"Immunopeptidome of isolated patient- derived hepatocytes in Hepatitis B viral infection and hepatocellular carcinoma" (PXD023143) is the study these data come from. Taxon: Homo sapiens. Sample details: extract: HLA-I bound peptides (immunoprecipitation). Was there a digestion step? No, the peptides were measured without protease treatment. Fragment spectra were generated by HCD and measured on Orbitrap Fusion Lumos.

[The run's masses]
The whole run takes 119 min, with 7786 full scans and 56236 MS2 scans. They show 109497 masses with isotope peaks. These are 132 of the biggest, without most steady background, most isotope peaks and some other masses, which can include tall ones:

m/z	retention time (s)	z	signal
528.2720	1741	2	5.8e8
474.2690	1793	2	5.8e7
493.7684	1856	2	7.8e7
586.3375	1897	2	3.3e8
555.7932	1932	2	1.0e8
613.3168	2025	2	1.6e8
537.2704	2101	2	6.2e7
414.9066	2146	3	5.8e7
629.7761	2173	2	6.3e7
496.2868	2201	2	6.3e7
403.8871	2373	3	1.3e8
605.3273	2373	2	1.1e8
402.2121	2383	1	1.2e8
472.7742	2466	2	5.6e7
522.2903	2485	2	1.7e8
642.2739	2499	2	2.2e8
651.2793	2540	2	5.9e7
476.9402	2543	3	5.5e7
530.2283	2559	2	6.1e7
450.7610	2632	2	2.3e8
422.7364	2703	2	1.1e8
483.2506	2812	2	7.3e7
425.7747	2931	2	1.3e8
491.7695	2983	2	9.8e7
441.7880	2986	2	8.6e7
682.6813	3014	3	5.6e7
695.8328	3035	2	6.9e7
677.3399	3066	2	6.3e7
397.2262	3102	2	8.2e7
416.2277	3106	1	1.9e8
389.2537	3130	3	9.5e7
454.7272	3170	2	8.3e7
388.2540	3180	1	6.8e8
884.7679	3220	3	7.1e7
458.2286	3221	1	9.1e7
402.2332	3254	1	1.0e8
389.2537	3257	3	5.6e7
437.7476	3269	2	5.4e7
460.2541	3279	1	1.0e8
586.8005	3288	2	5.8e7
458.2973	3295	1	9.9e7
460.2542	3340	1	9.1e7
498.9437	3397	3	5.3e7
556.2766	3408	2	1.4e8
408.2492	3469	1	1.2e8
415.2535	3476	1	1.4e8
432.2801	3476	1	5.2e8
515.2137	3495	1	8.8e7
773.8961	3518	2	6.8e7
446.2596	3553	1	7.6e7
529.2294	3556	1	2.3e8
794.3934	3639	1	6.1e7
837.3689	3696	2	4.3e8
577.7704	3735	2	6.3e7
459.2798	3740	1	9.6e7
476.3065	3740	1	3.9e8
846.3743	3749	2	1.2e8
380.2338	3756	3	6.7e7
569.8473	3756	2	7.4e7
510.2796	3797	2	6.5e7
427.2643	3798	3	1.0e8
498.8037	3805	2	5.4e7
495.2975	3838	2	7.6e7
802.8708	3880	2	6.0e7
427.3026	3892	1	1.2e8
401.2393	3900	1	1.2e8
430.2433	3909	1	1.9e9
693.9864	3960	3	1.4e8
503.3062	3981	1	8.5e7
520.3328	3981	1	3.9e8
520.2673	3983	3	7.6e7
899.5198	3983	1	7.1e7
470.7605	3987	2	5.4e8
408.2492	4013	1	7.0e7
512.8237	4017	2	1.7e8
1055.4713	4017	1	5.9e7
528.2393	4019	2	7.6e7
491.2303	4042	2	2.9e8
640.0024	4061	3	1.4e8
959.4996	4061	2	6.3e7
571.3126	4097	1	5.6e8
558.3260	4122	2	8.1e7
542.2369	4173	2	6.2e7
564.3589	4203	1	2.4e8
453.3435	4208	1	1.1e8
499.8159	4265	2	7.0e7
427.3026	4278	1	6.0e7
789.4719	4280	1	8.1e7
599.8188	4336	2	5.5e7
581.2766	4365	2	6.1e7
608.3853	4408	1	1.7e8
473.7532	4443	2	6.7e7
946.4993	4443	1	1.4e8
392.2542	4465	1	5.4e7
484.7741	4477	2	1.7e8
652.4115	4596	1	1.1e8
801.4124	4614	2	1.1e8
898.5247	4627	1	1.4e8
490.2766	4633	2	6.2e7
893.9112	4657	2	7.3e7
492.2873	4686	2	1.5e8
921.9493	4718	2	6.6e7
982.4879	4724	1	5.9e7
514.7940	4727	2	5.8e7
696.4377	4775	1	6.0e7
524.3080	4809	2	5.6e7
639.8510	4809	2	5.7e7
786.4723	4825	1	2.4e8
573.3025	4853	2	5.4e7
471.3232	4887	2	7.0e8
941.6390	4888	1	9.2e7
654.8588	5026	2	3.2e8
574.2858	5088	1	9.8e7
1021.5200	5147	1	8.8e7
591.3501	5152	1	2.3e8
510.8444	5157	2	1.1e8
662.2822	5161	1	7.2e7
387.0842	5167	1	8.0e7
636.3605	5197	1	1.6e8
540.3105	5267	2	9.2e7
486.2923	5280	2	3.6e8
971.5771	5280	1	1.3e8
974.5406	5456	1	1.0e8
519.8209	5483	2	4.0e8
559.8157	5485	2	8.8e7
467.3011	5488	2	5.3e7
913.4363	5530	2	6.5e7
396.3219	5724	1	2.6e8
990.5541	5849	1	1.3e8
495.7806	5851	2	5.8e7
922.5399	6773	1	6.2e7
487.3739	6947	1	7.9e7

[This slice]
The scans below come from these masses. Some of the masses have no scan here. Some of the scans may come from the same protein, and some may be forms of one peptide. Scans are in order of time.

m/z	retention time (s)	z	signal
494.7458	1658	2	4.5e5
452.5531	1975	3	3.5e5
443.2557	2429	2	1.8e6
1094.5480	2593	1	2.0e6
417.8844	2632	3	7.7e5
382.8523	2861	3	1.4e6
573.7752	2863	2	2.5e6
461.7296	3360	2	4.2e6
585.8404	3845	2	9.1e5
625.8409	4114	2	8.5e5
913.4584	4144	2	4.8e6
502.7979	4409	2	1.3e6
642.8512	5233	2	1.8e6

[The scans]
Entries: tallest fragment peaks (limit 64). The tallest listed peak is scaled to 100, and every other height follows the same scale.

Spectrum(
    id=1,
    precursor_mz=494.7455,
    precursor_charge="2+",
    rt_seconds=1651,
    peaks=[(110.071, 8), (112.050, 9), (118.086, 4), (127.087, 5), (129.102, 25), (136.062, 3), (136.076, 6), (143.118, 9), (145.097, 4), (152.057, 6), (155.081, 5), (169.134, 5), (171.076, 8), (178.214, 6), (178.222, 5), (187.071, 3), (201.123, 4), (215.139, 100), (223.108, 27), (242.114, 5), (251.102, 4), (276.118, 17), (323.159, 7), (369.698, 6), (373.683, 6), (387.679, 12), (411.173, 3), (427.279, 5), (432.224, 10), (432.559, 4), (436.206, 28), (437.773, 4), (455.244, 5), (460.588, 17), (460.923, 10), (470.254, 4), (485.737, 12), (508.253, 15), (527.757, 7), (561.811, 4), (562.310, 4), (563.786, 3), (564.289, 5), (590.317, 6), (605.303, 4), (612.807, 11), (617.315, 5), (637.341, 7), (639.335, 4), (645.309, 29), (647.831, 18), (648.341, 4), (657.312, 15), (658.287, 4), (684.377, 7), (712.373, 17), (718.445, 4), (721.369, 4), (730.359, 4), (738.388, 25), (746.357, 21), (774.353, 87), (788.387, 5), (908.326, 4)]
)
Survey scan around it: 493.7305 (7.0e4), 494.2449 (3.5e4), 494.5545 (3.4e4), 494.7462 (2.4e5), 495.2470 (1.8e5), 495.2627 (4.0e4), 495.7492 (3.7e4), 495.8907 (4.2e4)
Rank 1: SYTRHEPV
Match probability: 90%
Alternative assignments: nothing close
Protein: Aldehyde dehydrogenase, mitochondrial (ALDH2, P05091)
Assignments: {"110.071": "imm. H", "118.086": "y1", "136.076": "imm. Y", "215.139": "y2", "223.108": "a2", "251.102": "b2", "323.159": "b5++", "369.698": "y6++", "387.679": "b6++", "436.206": "b7++", "485.737": "prec-H2O++", "508.253": "b4", "617.315": "a5", "637.341": "y5", "645.309": "b5", "721.369": "y6-NH3", "738.388": "y6", "746.357": "a6", "774.353": "b6"}

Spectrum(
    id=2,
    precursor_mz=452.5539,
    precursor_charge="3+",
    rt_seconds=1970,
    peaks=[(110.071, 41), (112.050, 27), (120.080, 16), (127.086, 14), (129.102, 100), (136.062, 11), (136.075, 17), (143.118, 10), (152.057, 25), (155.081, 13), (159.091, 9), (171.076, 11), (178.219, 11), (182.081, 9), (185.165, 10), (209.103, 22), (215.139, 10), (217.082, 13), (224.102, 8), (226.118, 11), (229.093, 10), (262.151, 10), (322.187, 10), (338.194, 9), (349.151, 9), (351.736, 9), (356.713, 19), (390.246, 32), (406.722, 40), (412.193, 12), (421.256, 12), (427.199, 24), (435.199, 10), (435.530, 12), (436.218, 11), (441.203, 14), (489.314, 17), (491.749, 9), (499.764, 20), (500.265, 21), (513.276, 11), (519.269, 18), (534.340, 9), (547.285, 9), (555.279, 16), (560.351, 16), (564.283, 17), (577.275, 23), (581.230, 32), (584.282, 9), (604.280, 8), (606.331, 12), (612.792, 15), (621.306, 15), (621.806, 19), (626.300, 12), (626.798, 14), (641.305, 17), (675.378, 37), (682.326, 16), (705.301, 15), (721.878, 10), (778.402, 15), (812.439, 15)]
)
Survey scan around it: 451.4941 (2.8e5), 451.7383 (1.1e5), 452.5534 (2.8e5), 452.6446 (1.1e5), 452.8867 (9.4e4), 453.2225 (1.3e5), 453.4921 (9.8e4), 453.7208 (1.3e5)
Rank 1: NNEWHDAVSRK
Match probability: 99%
Alternative assignments: nothing close
Protein: Aldehyde dehydrogenase, mitochondrial (ALDH2, P05091)
Assignments: {"110.071": "imm. H", "129.102": "y1-H2O", "159.091": "imm. W", "229.093": "b2", "338.194": "y6++", "390.246": "y3", "406.722": "y7++", "489.314": "y4", "499.764": "y8++", "500.265": "y8++ M+1", "555.279": "y9-H2O++", "560.351": "y5", "564.283": "y9++", "612.792": "y10-NH3++", "621.306": "y10++", "621.806": "y10++ M+1", "675.378": "y6", "812.439": "y7"}

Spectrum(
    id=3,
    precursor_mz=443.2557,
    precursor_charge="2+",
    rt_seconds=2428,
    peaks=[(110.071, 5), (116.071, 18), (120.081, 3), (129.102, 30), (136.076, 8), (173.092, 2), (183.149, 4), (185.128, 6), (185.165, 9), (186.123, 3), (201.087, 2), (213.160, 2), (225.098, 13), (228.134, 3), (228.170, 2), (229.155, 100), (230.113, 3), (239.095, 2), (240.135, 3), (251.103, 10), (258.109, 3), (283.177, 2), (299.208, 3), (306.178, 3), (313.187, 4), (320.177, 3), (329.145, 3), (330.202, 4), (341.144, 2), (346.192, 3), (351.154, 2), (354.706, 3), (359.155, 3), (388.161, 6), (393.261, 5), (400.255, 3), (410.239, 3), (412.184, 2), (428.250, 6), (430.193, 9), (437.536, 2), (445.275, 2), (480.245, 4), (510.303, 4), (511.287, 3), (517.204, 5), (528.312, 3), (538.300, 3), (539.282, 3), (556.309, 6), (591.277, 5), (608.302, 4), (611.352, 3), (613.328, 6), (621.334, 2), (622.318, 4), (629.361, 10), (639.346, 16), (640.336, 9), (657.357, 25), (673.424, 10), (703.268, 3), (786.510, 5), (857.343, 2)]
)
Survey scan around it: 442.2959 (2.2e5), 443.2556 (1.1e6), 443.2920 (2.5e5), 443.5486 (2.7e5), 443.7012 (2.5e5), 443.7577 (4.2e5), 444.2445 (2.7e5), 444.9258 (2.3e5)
Rank 1: KVAEQTPL
Match probability: 90%
Alternative assignments: nothing close
Protein: Aldehyde dehydrogenase, mitochondrial (ALDH2, P05091) (or a close relative)
Assignments: {"173.092": "int AE-CO", "201.087": "int AE", "228.170": "b2", "229.155": "y2", "230.113": "int QT", "258.109": "int EQ", "299.208": "b3", "320.177": "b6-H2O++", "329.145": "int AEQ", "330.202": "y3", "341.144": "int EQT-H2O", "359.155": "int EQT", "400.255": "a4", "410.239": "b4-H2O", "428.250": "b4", "430.193": "int AEQT", "528.312": "a5", "538.300": "b5-H2O", "539.282": "b5-NH3", "556.309": "b5", "629.361": "a6", "639.346": "b6-H2O", "640.336": "b6-NH3", "657.357": "b6"}

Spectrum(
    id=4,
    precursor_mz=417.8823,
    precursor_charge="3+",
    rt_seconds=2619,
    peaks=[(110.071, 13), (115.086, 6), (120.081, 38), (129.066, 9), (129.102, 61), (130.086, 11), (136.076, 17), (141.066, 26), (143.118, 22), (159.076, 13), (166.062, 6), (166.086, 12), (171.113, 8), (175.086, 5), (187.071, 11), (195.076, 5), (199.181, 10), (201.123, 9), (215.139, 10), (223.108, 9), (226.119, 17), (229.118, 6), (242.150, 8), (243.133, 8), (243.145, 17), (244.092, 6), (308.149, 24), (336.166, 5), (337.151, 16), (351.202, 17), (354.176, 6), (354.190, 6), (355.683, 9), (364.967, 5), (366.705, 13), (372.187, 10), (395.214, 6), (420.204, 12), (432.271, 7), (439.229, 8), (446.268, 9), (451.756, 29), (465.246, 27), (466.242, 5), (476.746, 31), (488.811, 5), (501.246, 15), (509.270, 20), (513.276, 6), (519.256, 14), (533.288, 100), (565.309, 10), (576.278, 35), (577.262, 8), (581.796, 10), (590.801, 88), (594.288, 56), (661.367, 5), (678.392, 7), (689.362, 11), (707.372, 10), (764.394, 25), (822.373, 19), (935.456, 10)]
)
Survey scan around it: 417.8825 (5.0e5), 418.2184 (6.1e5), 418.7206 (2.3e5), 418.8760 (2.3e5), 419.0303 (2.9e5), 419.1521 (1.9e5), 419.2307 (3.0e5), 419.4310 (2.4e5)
Rank 1: ADLIERDRTY
Match probability: 99%
Alternative assignments: nothing close
Protein: Aldehyde dehydrogenase, mitochondrial (ALDH2, P05091)
Assignments: {"136.076": "imm. Y", "159.076": "a2", "187.071": "b2", "355.683": "y5++", "420.204": "y6++", "439.229": "y3", "476.746": "y7++", "533.288": "y8++", "581.796": "y9-H2O++", "590.801": "y9++", "822.373": "y6-NH3", "935.456": "y7-NH3"}

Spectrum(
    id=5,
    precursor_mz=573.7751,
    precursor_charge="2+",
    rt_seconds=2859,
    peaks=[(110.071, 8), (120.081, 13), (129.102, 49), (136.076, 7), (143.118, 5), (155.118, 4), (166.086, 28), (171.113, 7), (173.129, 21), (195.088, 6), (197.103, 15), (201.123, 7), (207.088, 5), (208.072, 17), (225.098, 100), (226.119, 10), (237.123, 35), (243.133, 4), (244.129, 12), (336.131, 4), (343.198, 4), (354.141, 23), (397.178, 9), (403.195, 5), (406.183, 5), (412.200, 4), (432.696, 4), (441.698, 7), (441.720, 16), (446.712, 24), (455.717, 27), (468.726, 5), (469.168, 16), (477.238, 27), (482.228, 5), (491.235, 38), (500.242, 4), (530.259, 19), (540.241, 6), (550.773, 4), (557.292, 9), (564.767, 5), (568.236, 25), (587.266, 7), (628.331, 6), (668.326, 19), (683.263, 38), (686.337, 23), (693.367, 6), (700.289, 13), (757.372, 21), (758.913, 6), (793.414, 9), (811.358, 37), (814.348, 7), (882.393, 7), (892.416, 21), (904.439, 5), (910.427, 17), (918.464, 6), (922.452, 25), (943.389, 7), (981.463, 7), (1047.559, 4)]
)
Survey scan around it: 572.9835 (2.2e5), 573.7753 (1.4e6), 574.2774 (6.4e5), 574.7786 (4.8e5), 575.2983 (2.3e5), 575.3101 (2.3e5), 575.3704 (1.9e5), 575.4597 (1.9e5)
Rank 1: SHEDVDKVAF
Match probability: 99%
Alternative assignments: nothing close
Protein: Aldehyde dehydrogenase, mitochondrial (ALDH2, P05091)
Assignments: {"110.071": "imm. H", "120.081": "imm. F", "143.118": "int VA-CO", "166.086": "y1", "171.113": "int VA", "197.103": "a2", "207.088": "b2-H2O", "225.098": "b2", "237.123": "y2", "244.129": "int DK", "336.131": "b3-H2O", "343.198": "int VDK", "354.141": "b3", "397.178": "b7-H2O++", "406.183": "b7++", "446.712": "b8-H2O++", "455.717": "b8++", "469.168": "b4", "482.228": "b9-H2O++", "491.235": "b9++", "530.259": "y9++", "540.241": "a5", "564.767": "prec-H2O++", "568.236": "b5", "683.263": "b6", "793.414": "y7", "811.358": "b7", "892.416": "b8-H2O", "904.439": "y8-H2O", "910.427": "b8", "922.452": "y8", "981.463": "b9"}

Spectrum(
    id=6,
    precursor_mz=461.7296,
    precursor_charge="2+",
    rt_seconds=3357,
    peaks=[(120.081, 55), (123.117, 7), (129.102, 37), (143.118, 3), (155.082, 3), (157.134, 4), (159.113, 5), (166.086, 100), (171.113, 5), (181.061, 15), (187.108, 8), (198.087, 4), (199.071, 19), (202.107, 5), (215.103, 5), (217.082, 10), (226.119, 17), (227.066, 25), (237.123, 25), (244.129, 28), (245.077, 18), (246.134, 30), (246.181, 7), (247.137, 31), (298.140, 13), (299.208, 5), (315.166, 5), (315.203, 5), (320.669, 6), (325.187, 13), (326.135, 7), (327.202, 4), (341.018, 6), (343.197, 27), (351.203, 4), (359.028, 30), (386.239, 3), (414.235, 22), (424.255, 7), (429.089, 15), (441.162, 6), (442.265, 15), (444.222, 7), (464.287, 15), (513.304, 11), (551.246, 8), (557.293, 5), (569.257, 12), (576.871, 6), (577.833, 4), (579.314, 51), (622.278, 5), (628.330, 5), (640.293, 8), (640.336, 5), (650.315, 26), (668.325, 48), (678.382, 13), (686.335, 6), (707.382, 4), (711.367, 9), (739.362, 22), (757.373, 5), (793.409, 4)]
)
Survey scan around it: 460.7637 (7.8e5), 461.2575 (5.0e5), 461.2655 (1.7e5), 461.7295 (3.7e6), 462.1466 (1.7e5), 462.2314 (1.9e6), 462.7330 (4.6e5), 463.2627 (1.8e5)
Compared with scan 5, this peptide measures about 224.09 Da lighter. Shared peaks include scan 5's y1, y2 and y7. Moved by the same mass: that scan's b4 to 245.077 (b2 here), b8 to 686.335 (b6 here), b9 to 757.373 (b7 here).
Rank 1: EDVDKVAF
Match probability: 99%
Alternative assignments: nothing close
Protein: Aldehyde dehydrogenase, mitochondrial (ALDH2, P05091)
Assignments: {"120.081": "imm. F", "143.118": "int VA-CO", "166.086": "y1", "171.113": "int VA", "187.108": "int DV-CO", "215.103": "int DV", "217.082": "a2", "227.066": "b2-H2O", "237.123": "y2", "244.129": "int DK", "245.077": "b2", "299.208": "int KVA", "326.135": "b3-H2O", "343.197": "int VDK", "414.235": "int DKVA", "441.162": "b4-H2O", "442.265": "int VDKV", "464.287": "y4", "569.257": "b5-H2O", "579.314": "y5", "668.325": "b6-H2O", "678.382": "y6", "686.335": "b6", "739.362": "b7-H2O", "757.373": "b7", "793.409": "y7"}

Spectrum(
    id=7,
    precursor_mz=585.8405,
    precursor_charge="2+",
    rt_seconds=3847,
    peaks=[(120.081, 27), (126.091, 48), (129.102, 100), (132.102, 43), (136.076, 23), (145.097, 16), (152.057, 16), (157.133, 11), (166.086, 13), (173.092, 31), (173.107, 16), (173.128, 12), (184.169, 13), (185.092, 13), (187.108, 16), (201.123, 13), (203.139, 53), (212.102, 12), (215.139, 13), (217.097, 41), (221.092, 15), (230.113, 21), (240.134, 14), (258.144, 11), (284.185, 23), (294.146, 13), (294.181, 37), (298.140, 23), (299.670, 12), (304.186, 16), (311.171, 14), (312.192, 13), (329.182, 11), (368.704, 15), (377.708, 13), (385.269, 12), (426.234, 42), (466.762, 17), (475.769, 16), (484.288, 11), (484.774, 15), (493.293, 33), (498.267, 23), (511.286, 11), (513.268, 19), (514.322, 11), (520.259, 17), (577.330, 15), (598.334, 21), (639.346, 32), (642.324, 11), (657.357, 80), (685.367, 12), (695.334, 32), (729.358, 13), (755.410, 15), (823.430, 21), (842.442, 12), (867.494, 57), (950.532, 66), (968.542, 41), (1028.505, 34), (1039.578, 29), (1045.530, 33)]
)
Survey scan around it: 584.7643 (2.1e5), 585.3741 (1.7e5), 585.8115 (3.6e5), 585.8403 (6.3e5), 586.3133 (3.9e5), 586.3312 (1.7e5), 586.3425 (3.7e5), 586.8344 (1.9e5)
Rank 1: KVAEQTPLTAL
Match probability: 98%
Alternative assignments: nothing close
Protein: Aldehyde dehydrogenase, mitochondrial (ALDH2, P05091)
Assignments: {"132.102": "y1", "203.139": "y2", "294.181": "int TPL-H2O", "304.186": "y3", "312.192": "int TPL", "329.182": "b6++", "368.704": "b7-H2O++", "377.708": "b7++", "475.769": "b9-H2O++", "484.774": "b9++", "511.286": "b10-H2O++", "514.322": "y5", "577.330": "prec-NH3++", "639.346": "b6-H2O", "657.357": "b6", "867.494": "b8", "950.532": "b9-H2O", "968.542": "b9", "1039.578": "b10"}

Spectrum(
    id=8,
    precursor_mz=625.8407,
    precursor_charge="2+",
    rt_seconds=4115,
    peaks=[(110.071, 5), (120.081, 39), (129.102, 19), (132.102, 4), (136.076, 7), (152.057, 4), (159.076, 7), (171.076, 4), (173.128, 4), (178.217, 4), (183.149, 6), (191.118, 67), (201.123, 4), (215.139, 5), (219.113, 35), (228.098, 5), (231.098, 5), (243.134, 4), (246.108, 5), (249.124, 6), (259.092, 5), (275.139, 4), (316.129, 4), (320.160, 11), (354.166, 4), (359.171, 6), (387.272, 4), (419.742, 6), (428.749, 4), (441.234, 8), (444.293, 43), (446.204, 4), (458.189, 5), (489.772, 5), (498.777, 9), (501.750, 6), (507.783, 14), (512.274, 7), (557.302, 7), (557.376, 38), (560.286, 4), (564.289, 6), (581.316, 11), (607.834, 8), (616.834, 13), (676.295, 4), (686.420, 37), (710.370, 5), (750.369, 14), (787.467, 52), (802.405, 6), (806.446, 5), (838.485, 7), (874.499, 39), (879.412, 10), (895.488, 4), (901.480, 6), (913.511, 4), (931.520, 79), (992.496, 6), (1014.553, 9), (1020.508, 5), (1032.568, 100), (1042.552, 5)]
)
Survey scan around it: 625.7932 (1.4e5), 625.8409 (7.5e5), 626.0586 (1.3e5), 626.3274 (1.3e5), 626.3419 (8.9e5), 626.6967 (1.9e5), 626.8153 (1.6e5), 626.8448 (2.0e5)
Rank 1: AFTGSTEIGRVI
Match probability: 99%
Alternative assignments: nothing close
Protein: Aldehyde dehydrogenase, mitochondrial (ALDH2, P05091)
Assignments: {"120.081": "imm. F", "132.102": "y1", "159.076": "int TG", "191.118": "a2", "215.139": "int EI-CO", "219.113": "b2", "228.098": "int TGS-H2O", "231.098": "int TE", "243.134": "int EI", "246.108": "int TGS", "249.124": "int FT", "320.160": "b3", "359.171": "b4-H2O", "387.272": "y3", "428.749": "y8-H2O++", "444.293": "y4", "446.204": "b5-H2O", "501.750": "b10-H2O++", "507.783": "y10-H2O++", "557.376": "y5", "581.316": "y11-H2O++", "616.834": "prec-H2O++", "676.295": "b7-H2O", "686.420": "y6", "787.467": "y7", "874.499": "y8", "913.511": "y9-H2O", "931.520": "y9", "1014.553": "y10-H2O", "1020.508": "b10", "1032.568": "y10"}

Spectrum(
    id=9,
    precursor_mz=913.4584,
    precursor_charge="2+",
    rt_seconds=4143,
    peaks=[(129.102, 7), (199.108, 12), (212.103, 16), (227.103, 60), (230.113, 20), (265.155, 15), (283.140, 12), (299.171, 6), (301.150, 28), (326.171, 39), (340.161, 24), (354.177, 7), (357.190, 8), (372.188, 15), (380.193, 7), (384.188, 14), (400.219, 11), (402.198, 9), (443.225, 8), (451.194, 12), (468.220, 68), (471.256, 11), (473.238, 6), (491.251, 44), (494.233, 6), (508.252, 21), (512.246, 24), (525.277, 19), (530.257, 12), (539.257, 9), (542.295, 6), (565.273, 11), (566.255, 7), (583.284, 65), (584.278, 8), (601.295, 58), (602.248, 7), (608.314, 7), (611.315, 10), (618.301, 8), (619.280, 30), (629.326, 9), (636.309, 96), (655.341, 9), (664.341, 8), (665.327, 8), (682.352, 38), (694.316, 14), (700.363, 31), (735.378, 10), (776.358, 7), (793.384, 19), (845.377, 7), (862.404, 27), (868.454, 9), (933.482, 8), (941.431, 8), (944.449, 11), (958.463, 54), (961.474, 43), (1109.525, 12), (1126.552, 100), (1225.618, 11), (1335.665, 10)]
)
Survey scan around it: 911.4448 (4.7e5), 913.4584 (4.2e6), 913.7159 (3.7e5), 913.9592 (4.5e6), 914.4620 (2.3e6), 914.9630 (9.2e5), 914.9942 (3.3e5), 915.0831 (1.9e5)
Rank 1: SAAATQAVPAPNQQPEVF
Match probability: 99%
Alternative assignments: nothing close
Protein: Aldehyde dehydrogenase, mitochondrial (ALDH2, P05091)
Assignments: {"199.108": "int PE-CO", "212.103": "b3-H2O", "227.103": "int PE", "230.113": "b3", "265.155": "y2", "283.140": "b4-H2O", "299.171": "int QAV", "301.150": "b4", "326.171": "int PEV", "340.161": "int PNQ", "354.177": "int QQP", "372.188": "int AATQ", "380.193": "int PAPN", "384.188": "b5-H2O", "400.219": "int TQAV", "402.198": "b5", "468.220": "int PNQQ", "473.238": "y4-H2O", "491.251": "y4", "508.252": "int PAPNQ", "512.246": "b6-H2O", "530.257": "b6", "565.273": "int PNQQP", "583.284": "b7-H2O", "601.295": "b7", "636.309": "int PAPNQQ", "682.352": "b8-H2O", "694.316": "int PNQQPE", "700.363": "b8", "868.454": "b10", "941.431": "y8-NH3", "958.463": "y8", "1109.525": "y10-NH3", "1126.552": "y10", "1225.618": "y11", "1335.665": "b14"}

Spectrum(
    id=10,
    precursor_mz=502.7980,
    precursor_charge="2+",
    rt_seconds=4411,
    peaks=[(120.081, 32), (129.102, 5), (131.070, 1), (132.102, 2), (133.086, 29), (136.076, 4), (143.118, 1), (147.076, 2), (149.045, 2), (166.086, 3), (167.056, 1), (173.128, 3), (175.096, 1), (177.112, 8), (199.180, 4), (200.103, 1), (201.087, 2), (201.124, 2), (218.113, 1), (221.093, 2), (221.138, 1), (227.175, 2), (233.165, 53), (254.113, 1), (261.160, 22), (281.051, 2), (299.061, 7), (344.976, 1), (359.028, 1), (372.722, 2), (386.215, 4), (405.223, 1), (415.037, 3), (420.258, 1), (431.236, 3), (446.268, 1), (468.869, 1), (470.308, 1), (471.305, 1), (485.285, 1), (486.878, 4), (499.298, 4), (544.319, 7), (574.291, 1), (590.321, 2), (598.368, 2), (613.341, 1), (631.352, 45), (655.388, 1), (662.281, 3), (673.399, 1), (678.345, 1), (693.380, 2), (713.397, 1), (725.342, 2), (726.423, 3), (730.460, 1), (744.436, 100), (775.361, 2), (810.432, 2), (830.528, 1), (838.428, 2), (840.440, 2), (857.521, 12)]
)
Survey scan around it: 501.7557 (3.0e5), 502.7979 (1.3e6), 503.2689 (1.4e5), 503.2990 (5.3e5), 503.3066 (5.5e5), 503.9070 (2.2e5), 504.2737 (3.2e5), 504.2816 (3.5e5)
Rank 1: FLLSLRGAGA
Match probability: 99%
Alternative assignments: nothing close
Protein: HLA class II histocompatibility antigen, DP alpha 1 chain (HLA-DPA1, P20036)
Assignments: {"120.081": "imm. F", "147.076": "y2", "173.128": "int LS-CO", "199.180": "int LL-CO", "200.103": "y3-H2O", "201.124": "int LS", "218.113": "y3", "227.175": "int LL", "233.165": "a2", "261.160": "b2", "372.722": "y8++", "420.258": "y9-H2O++", "431.236": "y5", "470.308": "int LSLR", "544.319": "y6", "613.341": "y7-H2O", "631.352": "y7", "726.423": "y8-H2O", "730.460": "b6", "744.436": "y8", "857.521": "y9"}

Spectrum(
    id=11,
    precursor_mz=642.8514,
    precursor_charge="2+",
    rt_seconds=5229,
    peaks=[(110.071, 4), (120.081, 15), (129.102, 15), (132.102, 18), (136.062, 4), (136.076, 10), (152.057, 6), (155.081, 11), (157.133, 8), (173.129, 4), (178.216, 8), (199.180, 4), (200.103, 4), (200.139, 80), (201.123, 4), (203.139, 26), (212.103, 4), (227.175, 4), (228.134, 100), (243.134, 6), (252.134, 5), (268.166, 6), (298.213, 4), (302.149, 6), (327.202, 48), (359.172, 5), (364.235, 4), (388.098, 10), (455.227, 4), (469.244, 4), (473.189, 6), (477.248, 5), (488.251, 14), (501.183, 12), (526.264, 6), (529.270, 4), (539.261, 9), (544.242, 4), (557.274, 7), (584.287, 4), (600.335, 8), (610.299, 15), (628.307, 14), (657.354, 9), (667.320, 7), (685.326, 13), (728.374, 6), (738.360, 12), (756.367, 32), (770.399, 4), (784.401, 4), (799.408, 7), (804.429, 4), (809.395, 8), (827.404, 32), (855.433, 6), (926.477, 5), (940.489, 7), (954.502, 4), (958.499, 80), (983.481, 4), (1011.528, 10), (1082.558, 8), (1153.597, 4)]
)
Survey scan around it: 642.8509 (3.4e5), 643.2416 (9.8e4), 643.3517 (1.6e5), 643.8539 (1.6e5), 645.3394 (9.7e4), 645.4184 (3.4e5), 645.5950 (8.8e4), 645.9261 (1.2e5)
Rank 1: NIVPGFGPTAGAAI
Match probability: 99%
Alternative assignments: nothing close
Protein: Aldehyde dehydrogenase, mitochondrial (ALDH2, P05091)
Assignments: {"120.081": "imm. F", "132.102": "y1", "155.081": "int PG", "200.103": "int AGA", "200.139": "a2", "203.139": "y2", "228.134": "b2", "302.149": "int PGF", "327.202": "b3", "359.172": "int PGFG", "469.244": "int PTAGAA", "557.274": "int PGFGPT", "600.335": "y7", "657.354": "y8", "804.429": "y9", "940.489": "y11-H2O", "954.502": "b10", "958.499": "y11", "1011.528": "b11", "1082.558": "b12", "1153.597": "b13"}

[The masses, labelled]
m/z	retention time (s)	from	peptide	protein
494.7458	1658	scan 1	SYTRHEPV	ALDH2
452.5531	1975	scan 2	NNEWHDAVSRK	ALDH2
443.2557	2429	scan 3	KVAEQTPL	ALDH2 (or a close relative)
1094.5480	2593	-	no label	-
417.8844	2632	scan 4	ADLIERDRTY	ALDH2
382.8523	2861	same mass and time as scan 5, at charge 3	SHEDVDKVAF	ALDH2
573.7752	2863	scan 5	SHEDVDKVAF	ALDH2
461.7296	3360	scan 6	EDVDKVAF	ALDH2
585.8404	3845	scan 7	KVAEQTPLTAL	ALDH2
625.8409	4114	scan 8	AFTGSTEIGRVI	ALDH2
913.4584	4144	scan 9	SAAATQAVPAPNQQPEVF	ALDH2
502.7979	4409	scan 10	FLLSLRGAGA	HLA-DPA1
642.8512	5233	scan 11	NIVPGFGPTAGAAI	ALDH2

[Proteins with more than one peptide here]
- Scans 1, 2, 3, 4, 5, 6, 7, 8, 9 and 11: 10 peptides of Aldehyde dehydrogenase, mitochondrial (ALDH2, P05091). These scans cover residues 18-35, 42-52, 109-118, 169-176, 209-219, 236-249 and 251-270 of its 517 residues. 1 of the peptides could also come from a close relative.